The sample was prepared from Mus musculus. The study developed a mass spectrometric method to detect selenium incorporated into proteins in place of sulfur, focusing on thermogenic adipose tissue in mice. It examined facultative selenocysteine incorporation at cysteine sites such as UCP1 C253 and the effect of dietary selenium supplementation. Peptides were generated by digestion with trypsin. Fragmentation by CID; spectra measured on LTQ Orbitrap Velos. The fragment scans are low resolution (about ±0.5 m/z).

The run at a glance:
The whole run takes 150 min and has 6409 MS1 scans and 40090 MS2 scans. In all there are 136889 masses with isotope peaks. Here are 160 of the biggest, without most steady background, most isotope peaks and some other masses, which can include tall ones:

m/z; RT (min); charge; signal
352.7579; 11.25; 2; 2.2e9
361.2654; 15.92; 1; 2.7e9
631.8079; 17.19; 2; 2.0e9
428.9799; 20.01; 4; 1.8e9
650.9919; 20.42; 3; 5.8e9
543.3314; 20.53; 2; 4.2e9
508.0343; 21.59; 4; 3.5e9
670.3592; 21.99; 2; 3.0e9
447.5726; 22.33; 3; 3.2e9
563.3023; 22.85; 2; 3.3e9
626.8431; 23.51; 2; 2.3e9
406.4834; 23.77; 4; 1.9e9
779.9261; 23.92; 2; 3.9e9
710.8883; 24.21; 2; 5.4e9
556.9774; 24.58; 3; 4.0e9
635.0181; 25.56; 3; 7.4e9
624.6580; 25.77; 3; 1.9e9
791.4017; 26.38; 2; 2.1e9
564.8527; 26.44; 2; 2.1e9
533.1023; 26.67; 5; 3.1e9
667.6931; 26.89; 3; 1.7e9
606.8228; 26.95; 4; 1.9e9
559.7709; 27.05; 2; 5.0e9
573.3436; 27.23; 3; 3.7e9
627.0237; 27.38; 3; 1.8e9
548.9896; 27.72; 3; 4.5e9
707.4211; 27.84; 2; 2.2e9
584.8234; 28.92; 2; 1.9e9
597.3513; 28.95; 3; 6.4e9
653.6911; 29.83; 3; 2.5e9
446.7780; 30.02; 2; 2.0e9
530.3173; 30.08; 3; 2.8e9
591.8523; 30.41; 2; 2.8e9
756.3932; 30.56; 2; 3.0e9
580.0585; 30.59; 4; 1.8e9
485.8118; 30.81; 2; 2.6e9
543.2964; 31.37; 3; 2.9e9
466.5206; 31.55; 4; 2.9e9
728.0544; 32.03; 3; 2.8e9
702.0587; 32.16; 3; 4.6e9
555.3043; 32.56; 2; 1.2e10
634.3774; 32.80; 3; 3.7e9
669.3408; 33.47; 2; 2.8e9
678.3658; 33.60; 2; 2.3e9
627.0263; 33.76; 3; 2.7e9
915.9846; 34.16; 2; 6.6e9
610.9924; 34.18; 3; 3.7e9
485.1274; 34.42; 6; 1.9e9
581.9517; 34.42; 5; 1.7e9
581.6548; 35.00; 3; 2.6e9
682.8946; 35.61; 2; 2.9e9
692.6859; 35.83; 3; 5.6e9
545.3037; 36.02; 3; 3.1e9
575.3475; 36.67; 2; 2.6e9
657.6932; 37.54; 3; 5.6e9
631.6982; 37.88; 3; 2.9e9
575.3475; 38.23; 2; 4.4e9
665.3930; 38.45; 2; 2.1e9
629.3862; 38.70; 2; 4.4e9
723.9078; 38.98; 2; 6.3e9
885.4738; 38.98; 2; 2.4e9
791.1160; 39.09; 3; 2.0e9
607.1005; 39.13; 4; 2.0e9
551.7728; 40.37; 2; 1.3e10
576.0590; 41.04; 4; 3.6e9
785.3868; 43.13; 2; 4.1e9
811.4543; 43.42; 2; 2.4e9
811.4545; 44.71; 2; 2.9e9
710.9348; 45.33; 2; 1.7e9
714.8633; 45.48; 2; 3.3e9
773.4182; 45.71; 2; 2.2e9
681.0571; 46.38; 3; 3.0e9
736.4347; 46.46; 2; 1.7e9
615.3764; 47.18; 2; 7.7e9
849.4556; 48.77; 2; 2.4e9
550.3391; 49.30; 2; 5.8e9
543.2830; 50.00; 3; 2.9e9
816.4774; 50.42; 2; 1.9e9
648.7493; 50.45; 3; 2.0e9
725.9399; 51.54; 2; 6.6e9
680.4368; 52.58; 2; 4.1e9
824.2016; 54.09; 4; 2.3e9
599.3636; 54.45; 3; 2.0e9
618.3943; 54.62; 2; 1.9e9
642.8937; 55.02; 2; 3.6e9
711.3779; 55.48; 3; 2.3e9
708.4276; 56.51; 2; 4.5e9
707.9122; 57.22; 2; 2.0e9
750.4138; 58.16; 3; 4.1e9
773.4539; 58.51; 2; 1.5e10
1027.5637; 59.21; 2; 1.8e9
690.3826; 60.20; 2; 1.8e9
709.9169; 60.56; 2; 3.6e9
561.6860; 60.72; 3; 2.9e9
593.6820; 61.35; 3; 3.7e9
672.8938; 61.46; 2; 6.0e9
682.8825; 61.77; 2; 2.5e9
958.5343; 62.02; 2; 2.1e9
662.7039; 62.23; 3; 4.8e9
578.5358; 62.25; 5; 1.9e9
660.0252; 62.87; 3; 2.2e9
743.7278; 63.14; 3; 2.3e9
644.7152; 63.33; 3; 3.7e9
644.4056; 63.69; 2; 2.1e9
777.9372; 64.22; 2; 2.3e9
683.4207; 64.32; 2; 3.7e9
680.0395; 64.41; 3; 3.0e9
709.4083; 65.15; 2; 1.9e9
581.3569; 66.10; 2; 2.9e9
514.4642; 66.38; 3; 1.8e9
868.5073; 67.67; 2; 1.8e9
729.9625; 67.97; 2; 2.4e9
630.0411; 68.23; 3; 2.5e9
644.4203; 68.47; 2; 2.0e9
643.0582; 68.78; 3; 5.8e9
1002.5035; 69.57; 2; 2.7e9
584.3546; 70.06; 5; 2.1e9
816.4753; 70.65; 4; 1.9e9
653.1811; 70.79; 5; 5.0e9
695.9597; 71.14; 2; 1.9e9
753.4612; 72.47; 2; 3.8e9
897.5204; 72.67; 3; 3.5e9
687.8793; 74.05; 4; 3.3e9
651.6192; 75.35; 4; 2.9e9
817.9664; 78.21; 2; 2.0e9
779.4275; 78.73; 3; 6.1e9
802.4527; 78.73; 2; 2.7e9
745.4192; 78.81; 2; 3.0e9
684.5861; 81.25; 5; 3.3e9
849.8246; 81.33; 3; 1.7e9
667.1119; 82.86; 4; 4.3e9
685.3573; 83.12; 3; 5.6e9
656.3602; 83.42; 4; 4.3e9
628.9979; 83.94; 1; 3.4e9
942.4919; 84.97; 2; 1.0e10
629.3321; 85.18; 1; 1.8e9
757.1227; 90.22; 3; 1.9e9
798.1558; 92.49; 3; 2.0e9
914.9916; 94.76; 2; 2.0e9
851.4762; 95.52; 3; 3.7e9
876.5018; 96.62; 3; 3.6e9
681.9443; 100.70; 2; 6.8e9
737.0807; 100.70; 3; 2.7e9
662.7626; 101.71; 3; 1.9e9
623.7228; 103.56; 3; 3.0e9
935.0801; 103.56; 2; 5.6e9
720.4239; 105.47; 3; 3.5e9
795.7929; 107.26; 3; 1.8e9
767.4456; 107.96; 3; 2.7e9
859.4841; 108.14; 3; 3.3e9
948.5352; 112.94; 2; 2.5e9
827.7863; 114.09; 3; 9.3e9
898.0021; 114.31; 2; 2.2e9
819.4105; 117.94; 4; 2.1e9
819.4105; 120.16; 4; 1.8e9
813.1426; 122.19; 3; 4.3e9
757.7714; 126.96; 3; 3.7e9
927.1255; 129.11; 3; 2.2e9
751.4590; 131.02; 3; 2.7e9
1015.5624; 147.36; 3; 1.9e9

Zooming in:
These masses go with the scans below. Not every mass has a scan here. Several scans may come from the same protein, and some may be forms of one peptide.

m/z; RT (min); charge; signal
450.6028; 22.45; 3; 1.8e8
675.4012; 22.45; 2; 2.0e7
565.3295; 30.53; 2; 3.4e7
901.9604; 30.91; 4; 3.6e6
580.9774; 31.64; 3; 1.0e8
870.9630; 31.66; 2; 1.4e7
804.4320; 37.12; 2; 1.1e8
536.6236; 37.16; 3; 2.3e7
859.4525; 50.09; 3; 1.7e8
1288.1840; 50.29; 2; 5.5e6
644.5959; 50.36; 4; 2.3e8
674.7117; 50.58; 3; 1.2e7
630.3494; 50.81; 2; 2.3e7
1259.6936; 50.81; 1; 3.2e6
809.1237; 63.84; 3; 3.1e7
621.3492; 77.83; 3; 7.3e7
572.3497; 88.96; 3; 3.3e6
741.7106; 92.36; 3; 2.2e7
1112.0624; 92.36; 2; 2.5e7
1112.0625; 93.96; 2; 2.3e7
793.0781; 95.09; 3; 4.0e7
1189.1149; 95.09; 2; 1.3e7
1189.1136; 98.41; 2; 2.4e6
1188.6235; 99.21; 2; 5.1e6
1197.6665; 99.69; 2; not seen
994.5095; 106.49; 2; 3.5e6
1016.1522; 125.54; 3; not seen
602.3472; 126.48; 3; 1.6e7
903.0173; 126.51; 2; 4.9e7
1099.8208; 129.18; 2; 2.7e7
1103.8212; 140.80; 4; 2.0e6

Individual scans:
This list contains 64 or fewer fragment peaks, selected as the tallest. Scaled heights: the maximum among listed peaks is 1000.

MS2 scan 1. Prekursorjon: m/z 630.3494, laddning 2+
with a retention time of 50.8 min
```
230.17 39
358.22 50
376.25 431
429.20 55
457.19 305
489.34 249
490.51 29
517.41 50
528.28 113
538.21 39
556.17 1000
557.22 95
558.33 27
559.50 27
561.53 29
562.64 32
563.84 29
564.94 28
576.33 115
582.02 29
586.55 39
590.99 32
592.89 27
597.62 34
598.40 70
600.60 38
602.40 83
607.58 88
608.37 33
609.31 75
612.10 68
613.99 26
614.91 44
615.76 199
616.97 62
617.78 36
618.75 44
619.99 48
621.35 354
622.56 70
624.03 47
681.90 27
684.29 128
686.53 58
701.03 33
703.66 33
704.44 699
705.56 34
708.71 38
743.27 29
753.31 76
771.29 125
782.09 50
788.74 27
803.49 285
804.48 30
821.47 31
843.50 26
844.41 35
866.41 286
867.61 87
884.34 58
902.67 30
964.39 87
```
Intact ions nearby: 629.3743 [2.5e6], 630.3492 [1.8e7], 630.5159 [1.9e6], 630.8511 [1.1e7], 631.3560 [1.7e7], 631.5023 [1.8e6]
Likeliest peptide: C(nem)EVVAGSLK(tmt)
Confidence: firm
Fragment ions:
mz,ion
376.25,y_1
429.20,a_3
457.19,b_3
489.34,y_2
490.51,y_2 isotope
528.28,a_4
538.21,b_4-18
556.17,b_4
557.22,b_4 isotope
576.33,y_3
609.31,b_5-18
621.35,parent-18^2
684.29,b_6
704.44,y_5
705.56,y_5 isotope
743.27,a_7
753.31,b_7-18
771.29,b_7
803.49,y_6
804.48,y_6 isotope
866.41,b_8-18
884.34,b_8

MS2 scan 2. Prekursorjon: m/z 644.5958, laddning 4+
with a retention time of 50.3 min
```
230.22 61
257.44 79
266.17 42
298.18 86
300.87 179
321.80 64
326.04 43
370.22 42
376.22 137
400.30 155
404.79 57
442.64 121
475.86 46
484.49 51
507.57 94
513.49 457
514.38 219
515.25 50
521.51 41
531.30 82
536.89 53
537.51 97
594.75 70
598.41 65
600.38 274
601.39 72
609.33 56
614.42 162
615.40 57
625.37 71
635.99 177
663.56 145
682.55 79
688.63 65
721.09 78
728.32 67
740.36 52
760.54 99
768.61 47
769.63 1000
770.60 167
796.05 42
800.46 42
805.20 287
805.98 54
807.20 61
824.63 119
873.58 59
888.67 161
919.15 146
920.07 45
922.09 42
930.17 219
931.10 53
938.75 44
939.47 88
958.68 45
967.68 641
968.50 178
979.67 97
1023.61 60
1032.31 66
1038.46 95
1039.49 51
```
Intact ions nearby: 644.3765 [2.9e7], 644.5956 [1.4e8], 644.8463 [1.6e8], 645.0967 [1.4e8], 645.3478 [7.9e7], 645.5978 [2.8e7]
Likeliest peptide: (tmt)-AVNQPC(nem)APDHFIQTVSHK(tmt)
Confidence: firm
Fragment ions:
mz,ion
300.87,y_3^2
376.22,y_1
400.30,b_2
442.64,y_9^3
513.49,y_2
600.38,y_3
601.39,y_3 isotope
614.42,a_4
625.37,b_4-17
663.56,y_9^2
721.09,y_10^2
760.54,y_11-18^2
769.63,y_11^2
800.46,y_5
805.20,y_12^2
824.63,b_12^2
888.67,b_13^2
919.15,y_13^2
930.17,b_14-18^2
967.68,y_14^2
979.67,b_15-18^2
1038.46,b_7
1039.49,b_7 isotope

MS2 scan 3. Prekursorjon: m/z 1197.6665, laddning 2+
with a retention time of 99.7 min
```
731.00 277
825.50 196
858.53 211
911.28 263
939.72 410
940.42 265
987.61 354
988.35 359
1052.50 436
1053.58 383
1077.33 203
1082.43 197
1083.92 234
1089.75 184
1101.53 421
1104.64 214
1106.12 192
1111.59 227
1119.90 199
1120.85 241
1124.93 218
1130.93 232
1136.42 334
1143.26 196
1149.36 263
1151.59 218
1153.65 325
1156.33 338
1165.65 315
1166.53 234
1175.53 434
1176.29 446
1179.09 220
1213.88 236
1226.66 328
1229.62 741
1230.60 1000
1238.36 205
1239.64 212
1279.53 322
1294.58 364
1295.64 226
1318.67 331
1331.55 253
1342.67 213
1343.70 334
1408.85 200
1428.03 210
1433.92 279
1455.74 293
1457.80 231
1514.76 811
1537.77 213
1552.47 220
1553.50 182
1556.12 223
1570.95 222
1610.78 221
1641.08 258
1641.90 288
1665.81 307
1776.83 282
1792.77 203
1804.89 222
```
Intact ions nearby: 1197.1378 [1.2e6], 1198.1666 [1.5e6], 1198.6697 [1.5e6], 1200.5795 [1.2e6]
Likeliest peptide: (tmt)-MQLQQELELLNAYQSK(tmt)
Confidence: firm
Fragment ions:
mz,ion
825.50,y_5
858.53,b_5
939.72,y_6
987.61,b_6
1052.50,y_7
1082.43,b_7-18
1165.65,y_8
1166.53,y_8 isotope
1229.62,b_8
1294.58,y_9
1295.64,y_9 isotope
1342.67,b_9
1455.74,b_10
1792.77,y_13

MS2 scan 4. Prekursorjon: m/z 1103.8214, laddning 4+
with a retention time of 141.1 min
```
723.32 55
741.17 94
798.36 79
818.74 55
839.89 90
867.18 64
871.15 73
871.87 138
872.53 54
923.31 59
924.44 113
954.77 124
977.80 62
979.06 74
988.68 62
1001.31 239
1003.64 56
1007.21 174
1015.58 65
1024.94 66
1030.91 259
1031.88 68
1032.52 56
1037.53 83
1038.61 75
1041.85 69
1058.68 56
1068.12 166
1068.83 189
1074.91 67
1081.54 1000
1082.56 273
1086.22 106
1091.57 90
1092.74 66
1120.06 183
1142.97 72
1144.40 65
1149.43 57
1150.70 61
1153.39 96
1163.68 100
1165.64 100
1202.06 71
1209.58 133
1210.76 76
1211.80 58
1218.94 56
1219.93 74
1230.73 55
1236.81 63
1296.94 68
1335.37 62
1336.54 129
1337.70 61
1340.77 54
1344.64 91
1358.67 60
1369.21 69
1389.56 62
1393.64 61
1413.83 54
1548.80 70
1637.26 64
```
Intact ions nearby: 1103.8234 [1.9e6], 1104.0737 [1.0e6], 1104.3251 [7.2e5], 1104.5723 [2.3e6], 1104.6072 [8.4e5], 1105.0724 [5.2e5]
Likeliest peptide: (tmt)-AALPSHVVTM(ox)LDNFPTNLHPMSQLSAAITALNSESNFAR at M+1
Confidence: tentative
Next best: (tmt)-AALPSHVVTM(ox)LDN(deam)FPTNLHPMSQLSAAITALNSESNFAR (speculative)
Fragment ions (first sequence):
mz,ion
723.32,y_6
741.17,b_12^2
871.87,b_14^2
924.44,y_8
1007.21,b_26^3
1030.91,b_27^3
1037.53,y_9
1091.57,y_10-17
1092.74,y_10-17 isotope
1163.68,b_31^3 or y_32-18^3
1209.58,y_11
1210.76,y_11 isotope
1236.81,y_23^2
1393.64,y_13

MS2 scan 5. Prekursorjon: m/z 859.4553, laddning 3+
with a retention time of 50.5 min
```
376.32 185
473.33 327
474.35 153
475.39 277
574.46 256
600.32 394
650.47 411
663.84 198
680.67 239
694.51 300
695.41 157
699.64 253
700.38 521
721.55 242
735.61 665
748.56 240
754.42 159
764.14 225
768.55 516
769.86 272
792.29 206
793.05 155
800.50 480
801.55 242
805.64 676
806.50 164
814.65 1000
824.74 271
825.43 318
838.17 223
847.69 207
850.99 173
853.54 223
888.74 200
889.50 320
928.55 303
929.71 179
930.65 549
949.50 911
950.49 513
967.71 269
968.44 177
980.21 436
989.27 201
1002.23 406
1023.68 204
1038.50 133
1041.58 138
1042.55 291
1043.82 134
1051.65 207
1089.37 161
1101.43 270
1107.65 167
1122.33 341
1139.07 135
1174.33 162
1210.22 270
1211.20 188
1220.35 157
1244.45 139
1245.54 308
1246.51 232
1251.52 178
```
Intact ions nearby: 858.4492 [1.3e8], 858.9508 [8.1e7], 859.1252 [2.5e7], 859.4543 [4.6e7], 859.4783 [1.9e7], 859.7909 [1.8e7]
Likeliest peptide: (tmt)-AVN(deam)QPC(nem)APDHFIQTVSHK(tmt)
Confidence: speculative
Next best: (tmt)-AVNQ(deam)PC(nem)APDHFIQTVSHK(tmt) (speculative); (tmt)-AVNQPC(nem)APDHFIQ(deam)TVSHK(tmt) (speculative)
Same sequence; the site is what is uncertain.
Fragment ions (first sequence):
mz,ion
376.32,y_1
600.32,y_3
663.84,y_9^2
699.64,y_4
768.55,b_11^2
769.86,y_11^2
800.50,y_5
801.55,y_5 isotope
853.54,parent-18^3
928.55,y_6
929.71,y_6 isotope
930.65,b_14-18^2
967.71,y_14^2
968.44,b_6
980.21,b_15-18^2
989.27,b_15^2
1023.68,b_16-18^2 or y_7-18
1041.58,y_7
1089.37,y_16^2
1101.43,b_17^2
1139.07,y_17^2
1251.52,b_9

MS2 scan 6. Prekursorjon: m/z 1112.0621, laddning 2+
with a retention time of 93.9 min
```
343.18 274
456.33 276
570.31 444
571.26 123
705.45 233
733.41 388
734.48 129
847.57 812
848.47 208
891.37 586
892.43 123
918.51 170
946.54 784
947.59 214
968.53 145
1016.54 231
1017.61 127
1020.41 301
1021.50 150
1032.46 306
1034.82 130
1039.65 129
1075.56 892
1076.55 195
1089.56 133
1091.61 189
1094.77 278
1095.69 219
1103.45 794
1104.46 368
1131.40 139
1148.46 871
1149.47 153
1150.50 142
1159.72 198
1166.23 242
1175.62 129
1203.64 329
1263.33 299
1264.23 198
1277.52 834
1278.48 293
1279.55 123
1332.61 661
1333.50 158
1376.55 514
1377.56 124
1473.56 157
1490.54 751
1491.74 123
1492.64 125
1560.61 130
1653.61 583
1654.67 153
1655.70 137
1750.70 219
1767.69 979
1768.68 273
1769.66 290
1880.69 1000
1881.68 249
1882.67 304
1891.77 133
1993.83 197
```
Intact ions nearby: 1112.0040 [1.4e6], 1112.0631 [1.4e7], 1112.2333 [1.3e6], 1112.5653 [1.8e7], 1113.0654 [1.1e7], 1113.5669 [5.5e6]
Likeliest peptide: (tmt)-IINYNVEQEC(nem)NNFLR
Confidence: firm
Fragment ions:
mz,ion
343.18,b_1
456.33,b_2
570.31,b_3
571.26,b_3 isotope
705.45,a_4
733.41,b_4
734.48,b_4 isotope
847.57,b_5
848.47,b_5 isotope
891.37,y_6
892.43,y_6 isotope
918.51,a_6
946.54,b_6
947.59,b_6 isotope
1020.41,y_7
1021.50,y_7 isotope
1075.56,b_7
1076.55,b_7 isotope
1103.45,parent-18^2
1131.40,y_8-17
1148.46,y_8
1149.47,y_8 isotope
1175.62,a_8
1203.64,b_8
1277.52,y_9
1278.48,y_9 isotope
1332.61,b_9
1333.50,b_9 isotope
1376.55,y_10
1377.56,y_10 isotope
1473.56,y_11-17
1490.54,y_11
1491.74,y_11 isotope
1560.61,b_10
1653.61,y_12
1654.67,y_12 isotope
1750.70,y_13-17
1767.69,y_13
1768.68,y_13 isotope
1880.69,y_14
1881.68,y_14 isotope

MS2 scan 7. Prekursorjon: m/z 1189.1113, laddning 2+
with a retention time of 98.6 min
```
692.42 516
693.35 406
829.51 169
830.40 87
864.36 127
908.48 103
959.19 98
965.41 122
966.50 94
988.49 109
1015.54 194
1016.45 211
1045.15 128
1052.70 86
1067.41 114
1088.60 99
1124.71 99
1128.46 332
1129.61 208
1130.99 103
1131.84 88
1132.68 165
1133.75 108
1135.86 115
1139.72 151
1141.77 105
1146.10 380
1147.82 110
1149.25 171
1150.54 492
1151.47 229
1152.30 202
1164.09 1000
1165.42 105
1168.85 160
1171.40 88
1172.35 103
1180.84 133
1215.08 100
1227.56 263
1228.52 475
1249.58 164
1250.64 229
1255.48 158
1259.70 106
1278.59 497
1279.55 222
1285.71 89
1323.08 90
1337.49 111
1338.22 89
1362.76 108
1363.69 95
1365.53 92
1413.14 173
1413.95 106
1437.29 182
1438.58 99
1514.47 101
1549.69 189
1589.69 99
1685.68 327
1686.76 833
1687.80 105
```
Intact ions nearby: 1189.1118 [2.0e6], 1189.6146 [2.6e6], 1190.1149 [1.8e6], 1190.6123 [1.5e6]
Likeliest peptide: (tmt)-TFMGYWIVGQTGN(deam)GMQK(tmt)
Confidence: good
Fragment ions:
mz,ion
692.42,y_4
829.51,b_5
830.40,b_5 isotope
864.36,y_6
965.41,y_7
966.50,y_7 isotope
1015.54,b_6
1128.46,b_7
1129.61,b_7 isotope
1150.54,y_9
1151.47,y_9 isotope
1227.56,b_8
1249.58,y_10
1362.76,y_11
1363.69,y_11 isotope
1685.68,b_13

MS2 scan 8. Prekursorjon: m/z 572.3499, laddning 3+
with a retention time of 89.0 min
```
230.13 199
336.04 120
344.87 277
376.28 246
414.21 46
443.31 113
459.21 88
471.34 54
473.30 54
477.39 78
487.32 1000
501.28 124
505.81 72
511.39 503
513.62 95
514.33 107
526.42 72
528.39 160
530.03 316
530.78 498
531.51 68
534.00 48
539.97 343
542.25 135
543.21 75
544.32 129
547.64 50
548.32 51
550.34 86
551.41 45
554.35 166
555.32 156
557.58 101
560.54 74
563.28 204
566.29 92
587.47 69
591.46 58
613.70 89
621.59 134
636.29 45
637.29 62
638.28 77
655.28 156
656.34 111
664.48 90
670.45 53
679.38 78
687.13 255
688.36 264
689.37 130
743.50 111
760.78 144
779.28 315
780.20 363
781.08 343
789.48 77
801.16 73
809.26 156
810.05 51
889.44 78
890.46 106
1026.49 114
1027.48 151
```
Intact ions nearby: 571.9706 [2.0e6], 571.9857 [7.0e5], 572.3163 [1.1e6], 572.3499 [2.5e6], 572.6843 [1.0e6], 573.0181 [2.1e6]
Likeliest peptide: (tmt)-QDIVLSGHFIK(tmt)
Confidence: fair
Fragment ions:
mz,ion
376.28,y_1
443.31,b_6^2
459.21,y_6^2
471.34,y_2-18
473.30,b_2
539.97,b_8^2
613.70,b_9^2 or y_9-17^2
636.29,y_3
679.38,y_10^2

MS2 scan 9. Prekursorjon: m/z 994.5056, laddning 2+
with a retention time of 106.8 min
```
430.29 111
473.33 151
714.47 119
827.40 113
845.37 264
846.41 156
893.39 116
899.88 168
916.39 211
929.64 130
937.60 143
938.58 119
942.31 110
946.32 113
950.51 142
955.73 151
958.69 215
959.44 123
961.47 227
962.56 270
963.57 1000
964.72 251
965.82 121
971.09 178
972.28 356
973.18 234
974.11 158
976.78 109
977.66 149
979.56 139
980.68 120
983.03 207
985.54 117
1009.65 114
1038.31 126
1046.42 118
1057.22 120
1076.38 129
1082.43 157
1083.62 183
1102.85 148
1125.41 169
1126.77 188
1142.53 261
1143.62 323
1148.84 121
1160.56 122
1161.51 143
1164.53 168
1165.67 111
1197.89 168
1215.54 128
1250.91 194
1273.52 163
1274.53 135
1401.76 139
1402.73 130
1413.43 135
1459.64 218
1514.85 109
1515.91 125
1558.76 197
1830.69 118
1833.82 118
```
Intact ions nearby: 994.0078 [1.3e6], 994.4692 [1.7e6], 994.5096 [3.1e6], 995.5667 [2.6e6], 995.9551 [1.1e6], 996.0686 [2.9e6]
Likeliest peptide: (tmt)-TVVGQ(deam)ITVDMMYGGMR
Confidence: good
Fragment ions:
mz,ion
430.29,b_2
827.40,y_7-18
845.37,y_7
846.41,y_7 isotope
929.64,b_7
985.54,parent-18^2
1142.53,y_10-18
1143.62,b_9
1160.56,y_10
1273.52,y_11
1274.53,y_11 isotope
1459.64,y_13
1558.76,y_14

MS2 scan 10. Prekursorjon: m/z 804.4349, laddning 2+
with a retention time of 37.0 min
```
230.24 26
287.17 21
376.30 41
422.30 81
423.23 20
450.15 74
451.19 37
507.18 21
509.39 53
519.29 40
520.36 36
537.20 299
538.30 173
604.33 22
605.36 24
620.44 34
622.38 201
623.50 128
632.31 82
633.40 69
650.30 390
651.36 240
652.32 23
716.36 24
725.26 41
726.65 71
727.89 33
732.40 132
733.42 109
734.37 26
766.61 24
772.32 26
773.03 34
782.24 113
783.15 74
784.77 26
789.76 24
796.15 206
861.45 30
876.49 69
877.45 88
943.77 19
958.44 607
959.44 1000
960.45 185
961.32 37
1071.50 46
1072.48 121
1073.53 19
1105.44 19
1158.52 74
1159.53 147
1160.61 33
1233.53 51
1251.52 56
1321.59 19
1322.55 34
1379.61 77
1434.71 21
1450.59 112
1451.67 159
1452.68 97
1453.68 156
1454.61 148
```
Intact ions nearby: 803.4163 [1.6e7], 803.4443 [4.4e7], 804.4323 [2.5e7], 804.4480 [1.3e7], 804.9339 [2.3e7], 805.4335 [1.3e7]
Likeliest peptide: (tmt)-GYSIPEC(nem)QK(tmt)
Confidence: firm
Fragment ions:
mz,ion
287.17,b_1
376.30,y_1
422.30,a_2 or y_4-18^2
450.15,b_2
519.29,b_3-18
537.20,b_3
622.38,a_4
632.31,b_4-18
650.30,b_4
732.40,y_3
861.45,y_4
876.49,b_6
958.44,y_5
1071.50,y_6
1158.52,y_7
1321.59,y_8

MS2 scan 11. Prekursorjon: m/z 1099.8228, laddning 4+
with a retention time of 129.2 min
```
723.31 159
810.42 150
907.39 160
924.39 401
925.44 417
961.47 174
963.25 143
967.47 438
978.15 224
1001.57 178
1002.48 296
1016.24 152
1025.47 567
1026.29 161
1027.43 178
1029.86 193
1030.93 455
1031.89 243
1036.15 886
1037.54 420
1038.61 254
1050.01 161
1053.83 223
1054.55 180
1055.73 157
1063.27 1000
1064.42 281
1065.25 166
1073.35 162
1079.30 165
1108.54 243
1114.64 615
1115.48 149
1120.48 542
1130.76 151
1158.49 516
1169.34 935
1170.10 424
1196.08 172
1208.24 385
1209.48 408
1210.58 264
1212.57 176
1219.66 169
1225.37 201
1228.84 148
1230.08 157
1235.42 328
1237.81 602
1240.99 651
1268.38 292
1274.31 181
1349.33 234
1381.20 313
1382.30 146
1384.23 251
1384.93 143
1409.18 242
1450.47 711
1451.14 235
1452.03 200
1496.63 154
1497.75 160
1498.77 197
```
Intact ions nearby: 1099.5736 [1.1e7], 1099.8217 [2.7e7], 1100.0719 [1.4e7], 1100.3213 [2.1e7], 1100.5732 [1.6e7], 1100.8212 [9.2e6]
Likeliest peptide: (tmt)-AALPSHVVTMLDNFPTNLHPMSQLSAAITALNSESNFAR at M+1
Confidence: good
Fragment ions:
mz,ion
723.31,y_6
810.42,y_7
907.39,y_8-17
924.39,y_8
978.15,b_25^3 or y_27^3
1025.47,b_27^3
1037.54,y_9
1038.61,y_9 isotope
1054.55,y_20^2
1063.27,b_28^3
1108.54,y_10
1120.48,b_30^3
1209.48,y_11
1210.58,y_11 isotope
1384.23,b_37^3
1409.18,y_26^2

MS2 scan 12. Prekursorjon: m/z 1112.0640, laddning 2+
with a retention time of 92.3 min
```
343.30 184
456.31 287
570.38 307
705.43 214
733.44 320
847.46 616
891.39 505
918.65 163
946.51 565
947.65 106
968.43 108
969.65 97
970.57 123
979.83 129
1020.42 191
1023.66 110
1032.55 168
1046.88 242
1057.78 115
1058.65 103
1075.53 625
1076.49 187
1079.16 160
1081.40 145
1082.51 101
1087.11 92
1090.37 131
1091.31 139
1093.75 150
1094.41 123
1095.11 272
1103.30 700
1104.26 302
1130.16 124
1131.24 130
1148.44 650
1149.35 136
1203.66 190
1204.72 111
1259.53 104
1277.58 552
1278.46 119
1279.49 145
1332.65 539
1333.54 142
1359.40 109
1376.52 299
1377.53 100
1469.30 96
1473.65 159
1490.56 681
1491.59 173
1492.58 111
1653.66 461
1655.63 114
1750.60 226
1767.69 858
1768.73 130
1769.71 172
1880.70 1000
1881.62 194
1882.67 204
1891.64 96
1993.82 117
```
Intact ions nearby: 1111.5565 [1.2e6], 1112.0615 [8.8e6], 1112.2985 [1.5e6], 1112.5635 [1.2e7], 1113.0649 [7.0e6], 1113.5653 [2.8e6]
Same precursor as scan 6, but 2 min earlier. The peaks in common include that scan's y_7, y_8, y_9, y_10, y_11, y_12, y_13 and y_14.
Likeliest peptide: (tmt)-IINYNVEQEC(nem)NNFLR
Confidence: firm
Fragment ions:
mz,ion
343.30,b_1
456.31,b_2
570.38,b_3
705.43,a_4
733.44,b_4
847.46,b_5
891.39,y_6
946.51,b_6
947.65,b_6 isotope
1020.42,y_7
1075.53,b_7
1076.49,b_7 isotope
1103.30,parent-18^2
1148.44,y_8
1149.35,y_8 isotope
1203.66,b_8
1204.72,b_8 isotope
1259.53,y_9-18
1277.58,y_9
1278.46,y_9 isotope
1332.65,b_9
1333.54,b_9 isotope
1376.52,y_10
1377.53,y_10 isotope
1473.65,y_11-17
1490.56,y_11
1491.59,y_11 isotope
1653.66,y_12
1767.69,y_13
1768.73,y_13 isotope
1880.70,y_14
1881.62,y_14 isotope

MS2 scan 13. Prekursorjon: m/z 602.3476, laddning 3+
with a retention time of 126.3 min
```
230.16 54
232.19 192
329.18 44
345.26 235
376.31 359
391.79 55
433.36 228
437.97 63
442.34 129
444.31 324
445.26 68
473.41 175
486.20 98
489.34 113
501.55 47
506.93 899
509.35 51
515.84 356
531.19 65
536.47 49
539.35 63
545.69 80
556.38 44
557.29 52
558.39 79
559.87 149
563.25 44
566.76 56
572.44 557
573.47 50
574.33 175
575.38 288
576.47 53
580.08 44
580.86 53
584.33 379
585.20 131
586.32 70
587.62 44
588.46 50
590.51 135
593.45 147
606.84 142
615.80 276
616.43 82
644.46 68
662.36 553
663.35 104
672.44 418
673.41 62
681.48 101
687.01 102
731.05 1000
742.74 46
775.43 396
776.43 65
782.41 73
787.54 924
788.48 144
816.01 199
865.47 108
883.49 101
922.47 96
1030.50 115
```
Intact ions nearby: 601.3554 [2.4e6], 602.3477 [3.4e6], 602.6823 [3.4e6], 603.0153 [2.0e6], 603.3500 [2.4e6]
Likeliest peptide: (tmt)-VPINETFISMVIGR
Confidence: firm
Fragment ions:
mz,ion
232.19,y_2
329.18,b_1
345.26,y_3
442.34,b_6^2
444.31,y_4
445.26,y_4 isotope
506.93,b_7-18^2
515.84,b_7^2
539.35,b_3
557.29,y_5-18
558.39,y_5-17
572.44,b_8^2
575.38,y_5
576.47,y_5 isotope
606.84,b_9-18^2
615.80,b_9^2
644.46,y_6-18
662.36,y_6
663.35,y_6 isotope
672.44,b_10-18^2
681.48,b_10^2 or y_12-18^2
731.05,b_11^2
775.43,y_7
776.43,y_7 isotope
782.41,b_5
787.54,b_12^2
816.01,b_13^2
865.47,b_6-18
883.49,b_6
922.47,y_8
1030.50,b_7

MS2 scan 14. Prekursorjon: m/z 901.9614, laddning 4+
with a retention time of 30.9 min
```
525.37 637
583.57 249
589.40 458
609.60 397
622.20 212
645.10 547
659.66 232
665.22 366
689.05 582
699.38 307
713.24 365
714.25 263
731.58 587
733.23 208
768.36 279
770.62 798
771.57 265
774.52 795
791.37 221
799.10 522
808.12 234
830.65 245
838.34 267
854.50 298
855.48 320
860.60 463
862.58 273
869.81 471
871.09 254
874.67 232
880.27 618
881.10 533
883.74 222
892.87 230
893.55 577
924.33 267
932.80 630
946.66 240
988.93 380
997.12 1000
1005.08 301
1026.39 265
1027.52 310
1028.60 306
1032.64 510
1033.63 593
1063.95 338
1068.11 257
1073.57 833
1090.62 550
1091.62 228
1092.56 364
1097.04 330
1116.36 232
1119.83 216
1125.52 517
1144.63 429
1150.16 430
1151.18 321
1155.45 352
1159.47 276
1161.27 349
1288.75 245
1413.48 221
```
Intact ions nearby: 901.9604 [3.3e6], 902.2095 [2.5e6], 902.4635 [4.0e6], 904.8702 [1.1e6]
Likeliest peptide: (tmt)-K(tmt)LLFQEAHNGPAVEAQEEEEEQDHGVGR
Confidence: firm
Fragment ions:
mz,ion
525.37,y_5
609.60,b_6^2
645.10,b_7^2
665.22,b_14^3
731.58,b_16^3
768.36,y_7
770.62,b_9^2
799.10,b_10^2
860.60,b_19^3
862.58,y_15-18^2
932.80,b_13^2
946.66,b_21^3
997.12,b_14^2
1005.08,y_18^2
1026.39,y_9
1032.64,b_15^2
1033.63,y_19^2
1090.62,y_20^2
1097.04,b_16^2
1125.52,b_26^3
1155.45,y_10
1159.47,y_21^2
1161.27,b_17^2
1288.75,b_7
1413.48,y_12

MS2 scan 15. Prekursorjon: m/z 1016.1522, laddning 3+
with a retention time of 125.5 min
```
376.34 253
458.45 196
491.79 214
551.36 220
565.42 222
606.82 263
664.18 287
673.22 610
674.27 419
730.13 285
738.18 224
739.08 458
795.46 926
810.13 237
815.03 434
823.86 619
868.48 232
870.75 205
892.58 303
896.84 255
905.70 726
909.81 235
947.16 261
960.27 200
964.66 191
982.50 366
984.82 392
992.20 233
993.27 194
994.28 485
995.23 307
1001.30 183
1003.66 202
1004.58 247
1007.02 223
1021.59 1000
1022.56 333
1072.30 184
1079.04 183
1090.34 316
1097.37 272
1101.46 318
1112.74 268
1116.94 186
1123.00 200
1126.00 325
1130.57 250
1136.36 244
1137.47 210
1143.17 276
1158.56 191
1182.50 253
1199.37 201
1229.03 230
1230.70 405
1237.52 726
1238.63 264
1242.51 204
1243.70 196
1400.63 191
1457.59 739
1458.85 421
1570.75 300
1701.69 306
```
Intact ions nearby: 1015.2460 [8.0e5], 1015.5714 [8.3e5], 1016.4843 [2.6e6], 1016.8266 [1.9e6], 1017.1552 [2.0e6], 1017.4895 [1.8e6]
Likeliest peptide: (tmt)-LDWSHNFTN(deam)MLGYTDPQFTELMR
Confidence: good
Fragment ions:
mz,ion
458.45,b_2
491.79,b_6^2
565.42,b_7^2
673.22,b_9^2
739.08,b_10^2
795.46,b_11^2
815.03,b_12-18^2
823.86,b_12^2
868.48,b_5
905.70,b_13^2
947.16,b_14-18^2
982.50,b_6
1004.58,b_15-18^2 or y_8-17
1021.59,y_8
1022.56,y_8 isotope
1090.34,y_18^2
1116.94,b_17-18^2
1126.00,b_17^2
1136.36,y_9
1137.47,y_9 isotope
1158.56,y_19^2
1199.37,b_18^2
1230.70,b_8
1237.52,y_10
1238.63,y_10 isotope
1400.63,y_11
1457.59,y_12
1570.75,y_13
1701.69,y_14

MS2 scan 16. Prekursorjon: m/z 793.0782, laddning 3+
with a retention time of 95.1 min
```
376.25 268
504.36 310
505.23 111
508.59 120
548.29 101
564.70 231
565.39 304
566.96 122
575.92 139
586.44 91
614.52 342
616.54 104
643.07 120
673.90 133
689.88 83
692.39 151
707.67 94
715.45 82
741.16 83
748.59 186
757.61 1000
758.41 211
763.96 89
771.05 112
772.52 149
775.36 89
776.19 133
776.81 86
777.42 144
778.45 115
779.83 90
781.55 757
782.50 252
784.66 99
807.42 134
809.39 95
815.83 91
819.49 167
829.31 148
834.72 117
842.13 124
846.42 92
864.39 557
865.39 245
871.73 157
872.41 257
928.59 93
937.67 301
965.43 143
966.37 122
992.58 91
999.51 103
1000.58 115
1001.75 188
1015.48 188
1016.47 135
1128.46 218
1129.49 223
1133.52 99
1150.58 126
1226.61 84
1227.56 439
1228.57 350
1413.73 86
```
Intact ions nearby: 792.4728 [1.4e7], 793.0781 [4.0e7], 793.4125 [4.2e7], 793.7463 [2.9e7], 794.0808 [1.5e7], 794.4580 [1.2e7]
Same neutral mass as scan 7, at another charge, but 3 min earlier. Recurring here: scan 7's b_5, b_6, b_7, b_8, y_4, y_6, y_7 and y_9.
Likeliest peptide: (tmt)-TFMGYWIVGQTGN(deam)GMQK(tmt)
Confidence: firm
Fragment ions:
mz,ion
376.25,y_1
504.36,y_2
505.23,y_2 isotope
575.92,y_9^2
614.52,b_8^2
643.07,b_9^2
692.39,y_4
748.59,b_11-18^2
757.61,b_11^2
775.36,y_12^2
807.42,y_5
829.31,b_5
846.42,y_6-18
864.39,y_6
865.39,y_6 isotope
872.41,b_14^2
928.59,b_15-18^2
937.67,b_15^2
965.43,y_7
992.58,b_16-18^2
1001.75,b_16^2
1015.48,b_6
1016.47,b_6 isotope
1128.46,b_7
1133.52,y_9-17
1150.58,y_9
1227.56,b_8
1228.57,b_8 isotope

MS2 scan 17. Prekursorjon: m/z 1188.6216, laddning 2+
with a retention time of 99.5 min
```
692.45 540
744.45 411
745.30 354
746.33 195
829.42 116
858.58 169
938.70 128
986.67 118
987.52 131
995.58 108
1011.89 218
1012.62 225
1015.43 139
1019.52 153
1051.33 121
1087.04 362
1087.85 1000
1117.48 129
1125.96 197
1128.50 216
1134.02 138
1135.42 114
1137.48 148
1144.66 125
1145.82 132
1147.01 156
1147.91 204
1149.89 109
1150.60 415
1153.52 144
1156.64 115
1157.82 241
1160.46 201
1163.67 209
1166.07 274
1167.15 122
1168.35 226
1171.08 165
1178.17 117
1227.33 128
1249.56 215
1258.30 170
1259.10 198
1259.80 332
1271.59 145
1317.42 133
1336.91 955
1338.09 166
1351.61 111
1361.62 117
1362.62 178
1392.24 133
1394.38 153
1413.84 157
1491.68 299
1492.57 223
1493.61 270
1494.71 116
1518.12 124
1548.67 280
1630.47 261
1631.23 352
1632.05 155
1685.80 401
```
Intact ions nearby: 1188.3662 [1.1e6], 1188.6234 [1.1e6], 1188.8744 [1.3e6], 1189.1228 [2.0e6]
Against scan 7, the neutral mass is about 0.98 Da lighter. Shared peaks include scan 7's b_5, b_6, b_7 and y_4.
Likeliest peptide: (tmt)-TFMGYWIVGQTGNGMQK(tmt)
Confidence: good
Fragment ions:
mz,ion
692.45,y_4
829.42,b_5
987.52,a_6
1015.43,b_6
1128.50,b_7
1361.62,y_11

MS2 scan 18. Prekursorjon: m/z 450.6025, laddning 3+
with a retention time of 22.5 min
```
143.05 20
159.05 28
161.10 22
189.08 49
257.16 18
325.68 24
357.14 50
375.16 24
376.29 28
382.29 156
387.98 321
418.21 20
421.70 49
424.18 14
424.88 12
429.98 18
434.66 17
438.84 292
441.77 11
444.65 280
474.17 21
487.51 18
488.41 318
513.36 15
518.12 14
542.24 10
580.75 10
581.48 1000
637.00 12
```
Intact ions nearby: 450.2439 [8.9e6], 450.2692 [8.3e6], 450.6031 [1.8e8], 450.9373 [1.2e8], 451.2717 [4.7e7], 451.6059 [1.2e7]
Likeliest peptide: STWVILHHK(tmt)
Confidence: firm
Fragment ions:
mz,ion
159.05,imm(W)
161.10,a_2
189.08,b_2
357.14,b_3-18
375.16,b_3
376.29,y_1
382.29,y_4^2
387.98,y_7^3
421.70,y_8^3
438.84,y_5^2
444.65,parent-18^3
474.17,b_4
488.41,y_6^2
581.48,y_7^2

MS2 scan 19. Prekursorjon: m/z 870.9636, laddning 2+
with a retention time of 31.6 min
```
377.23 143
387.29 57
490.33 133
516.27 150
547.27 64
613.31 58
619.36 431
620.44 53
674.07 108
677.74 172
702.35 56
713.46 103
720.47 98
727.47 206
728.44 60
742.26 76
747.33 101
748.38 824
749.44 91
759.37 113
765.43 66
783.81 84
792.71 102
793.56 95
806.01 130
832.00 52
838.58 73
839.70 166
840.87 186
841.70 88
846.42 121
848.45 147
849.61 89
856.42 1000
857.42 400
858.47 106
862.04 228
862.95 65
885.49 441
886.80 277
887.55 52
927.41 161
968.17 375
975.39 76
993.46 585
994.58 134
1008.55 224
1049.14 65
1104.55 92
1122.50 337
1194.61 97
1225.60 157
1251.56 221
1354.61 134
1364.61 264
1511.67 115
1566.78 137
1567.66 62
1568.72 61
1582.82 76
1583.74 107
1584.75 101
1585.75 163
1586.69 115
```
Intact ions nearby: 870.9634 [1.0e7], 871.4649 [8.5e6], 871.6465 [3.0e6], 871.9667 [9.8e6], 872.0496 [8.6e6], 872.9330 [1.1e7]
Likeliest peptide: (tmt)-FLEEHPGGEEVLR
Confidence: firm
Fragment ions:
mz,ion
377.23,b_1
387.29,y_3
490.33,b_2
516.27,y_4
613.31,b_9^2
619.36,b_3
620.44,b_3 isotope
702.35,y_6
720.47,a_4
727.47,b_11^2
742.26,y_7-17
748.38,b_4
749.44,b_4 isotope
759.37,y_7
856.42,y_8
857.42,y_8 isotope
862.04,parent-18^2
885.49,b_5
975.39,y_9-18
993.46,y_9
994.58,y_9 isotope
1104.55,y_10-18
1122.50,y_10
1225.60,b_9
1251.56,y_11
1354.61,b_10
1364.61,y_12
1566.78,b_12
1567.66,b_12 isotope

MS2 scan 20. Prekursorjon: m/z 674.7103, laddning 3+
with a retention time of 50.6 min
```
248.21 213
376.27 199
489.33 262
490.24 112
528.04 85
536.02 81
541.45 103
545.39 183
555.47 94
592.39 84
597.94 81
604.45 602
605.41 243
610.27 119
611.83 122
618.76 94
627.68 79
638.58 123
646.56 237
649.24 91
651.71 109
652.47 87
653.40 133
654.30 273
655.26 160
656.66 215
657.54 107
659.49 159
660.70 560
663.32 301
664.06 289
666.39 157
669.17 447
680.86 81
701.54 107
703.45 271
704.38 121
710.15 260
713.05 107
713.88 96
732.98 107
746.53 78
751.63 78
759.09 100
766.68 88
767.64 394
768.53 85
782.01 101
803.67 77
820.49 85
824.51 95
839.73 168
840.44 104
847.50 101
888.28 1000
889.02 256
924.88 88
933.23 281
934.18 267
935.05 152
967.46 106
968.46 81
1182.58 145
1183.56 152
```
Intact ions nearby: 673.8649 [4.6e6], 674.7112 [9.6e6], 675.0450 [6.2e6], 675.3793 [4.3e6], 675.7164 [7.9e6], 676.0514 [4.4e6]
Likeliest peptide: (tmt)-VLC(nem)PAETNHVDIK(tmt)
Confidence: firm
Fragment ions:
mz,ion
376.27,y_1
489.33,y_2
490.24,y_2 isotope
604.45,y_3
605.41,y_3 isotope
660.70,b_9^2
703.45,y_4
704.38,y_4 isotope
710.15,b_10^2
767.64,b_11^2
820.49,b_5-18
840.44,y_5
847.50,y_12^2
967.46,b_6
968.46,b_6 isotope
1182.58,b_8

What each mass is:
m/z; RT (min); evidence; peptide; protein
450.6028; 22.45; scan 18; STWVILHHK(tmt); Cyb5a
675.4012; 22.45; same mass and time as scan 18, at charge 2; STWVILHHK(tmt); Cyb5a
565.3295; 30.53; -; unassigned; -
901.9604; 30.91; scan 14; (tmt)-K(tmt)LLFQEAHNGPAVEAQEEEEEQDHGVGR; Taok1
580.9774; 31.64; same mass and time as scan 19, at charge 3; (tmt)-FLEEHPGGEEVLR; Cyb5a
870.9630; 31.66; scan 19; (tmt)-FLEEHPGGEEVLR; Cyb5a
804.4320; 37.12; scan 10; (tmt)-GYSIPEC(nem)QK(tmt); Cs
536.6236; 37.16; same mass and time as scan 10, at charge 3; (tmt)-GYSIPEC(nem)QK(tmt); Cs
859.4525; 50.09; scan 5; (tmt)-AVN(deam)QPC(nem)APDHFIQTVSHK(tmt) (only a guess); Vwa8, if the peptide is right
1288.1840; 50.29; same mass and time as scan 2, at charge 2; (tmt)-AVNQPC(nem)APDHFIQTVSHK(tmt); Vwa8
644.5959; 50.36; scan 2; (tmt)-AVNQPC(nem)APDHFIQTVSHK(tmt); Vwa8
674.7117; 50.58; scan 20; (tmt)-VLC(nem)PAETNHVDIK(tmt); Vwa8
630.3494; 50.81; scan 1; C(nem)EVVAGSLK(tmt); Vwa8
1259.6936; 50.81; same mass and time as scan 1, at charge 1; C(nem)EVVAGSLK(tmt); Vwa8
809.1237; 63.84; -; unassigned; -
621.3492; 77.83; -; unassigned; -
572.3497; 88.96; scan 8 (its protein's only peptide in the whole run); (tmt)-QDIVLSGHFIK(tmt) (uncertain); Kif1a, if the peptide is right (rests on one peptide)
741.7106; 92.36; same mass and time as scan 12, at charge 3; (tmt)-IINYNVEQEC(nem)NNFLR; Washc5
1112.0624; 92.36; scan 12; (tmt)-IINYNVEQEC(nem)NNFLR; Washc5
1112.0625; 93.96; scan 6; (tmt)-IINYNVEQEC(nem)NNFLR; Washc5
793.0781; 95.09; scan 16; (tmt)-TFMGYWIVGQTGN(deam)GMQK(tmt); Vwa8
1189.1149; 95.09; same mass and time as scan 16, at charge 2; (tmt)-TFMGYWIVGQTGN(deam)GMQK(tmt); Vwa8
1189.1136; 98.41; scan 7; (tmt)-TFMGYWIVGQTGN(deam)GMQK(tmt); Vwa8
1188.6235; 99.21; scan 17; (tmt)-TFMGYWIVGQTGNGMQK(tmt); Vwa8
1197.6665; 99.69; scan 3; (tmt)-MQLQQELELLNAYQSK(tmt); Taok1
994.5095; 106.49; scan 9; (tmt)-TVVGQ(deam)ITVDMMYGGMR; Cs
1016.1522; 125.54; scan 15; (tmt)-LDWSHNFTN(deam)MLGYTDPQFTELMR; Cs
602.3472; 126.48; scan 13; (tmt)-VPINETFISMVIGR; Washc5
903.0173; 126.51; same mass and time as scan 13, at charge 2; (tmt)-VPINETFISMVIGR; Washc5
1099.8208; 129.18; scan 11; (tmt)-AALPSHVVTMLDNFPTNLHPMSQLSAAITALNSESNFAR at M+1; Cs
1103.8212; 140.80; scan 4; (tmt)-AALPSHVVTM(ox)LDNFPTNLHPMSQLSAAITALNSESNFAR at M+1 (uncertain); Cs, if the peptide is right

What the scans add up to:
- Scans 1, 2, 7, 16, 17 and 20: 4 peptides of von Willebrand factor A domain-containing protein 8 (Vwa8, Q8CC88). These scans cover residues 410-427, 723-731 and 1045-1074 of its 1905 residues. Scan 5 may belong here too.
- Scans 3 and 14: 2 peptides of Serine/threonine-protein kinase TAO1 (Taok1, Q5F2E8). These scans cover residues 314-341 and 803-818 of its 1001 residues.
- Scans 6, 12 and 13: 2 peptides of WASH complex subunit 5 (Washc5, Q8C2E7). These scans cover residues 215-228 and 777-791 of its 1159 residues.
- Scans 9, 10, 11 and 15: 4 peptides of Citrate synthase, mitochondrial (Cs, Q9CZU6). These scans cover residues 58-73, 95-103, 145-183 and 234-256 of its 464 residues. Scan 4 may belong here too.
- Scans 18 and 19: 2 peptides of Cytochrome b5 (Cyb5a, P56395). These scans cover residues 25-33 and 40-52 of its 134 residues.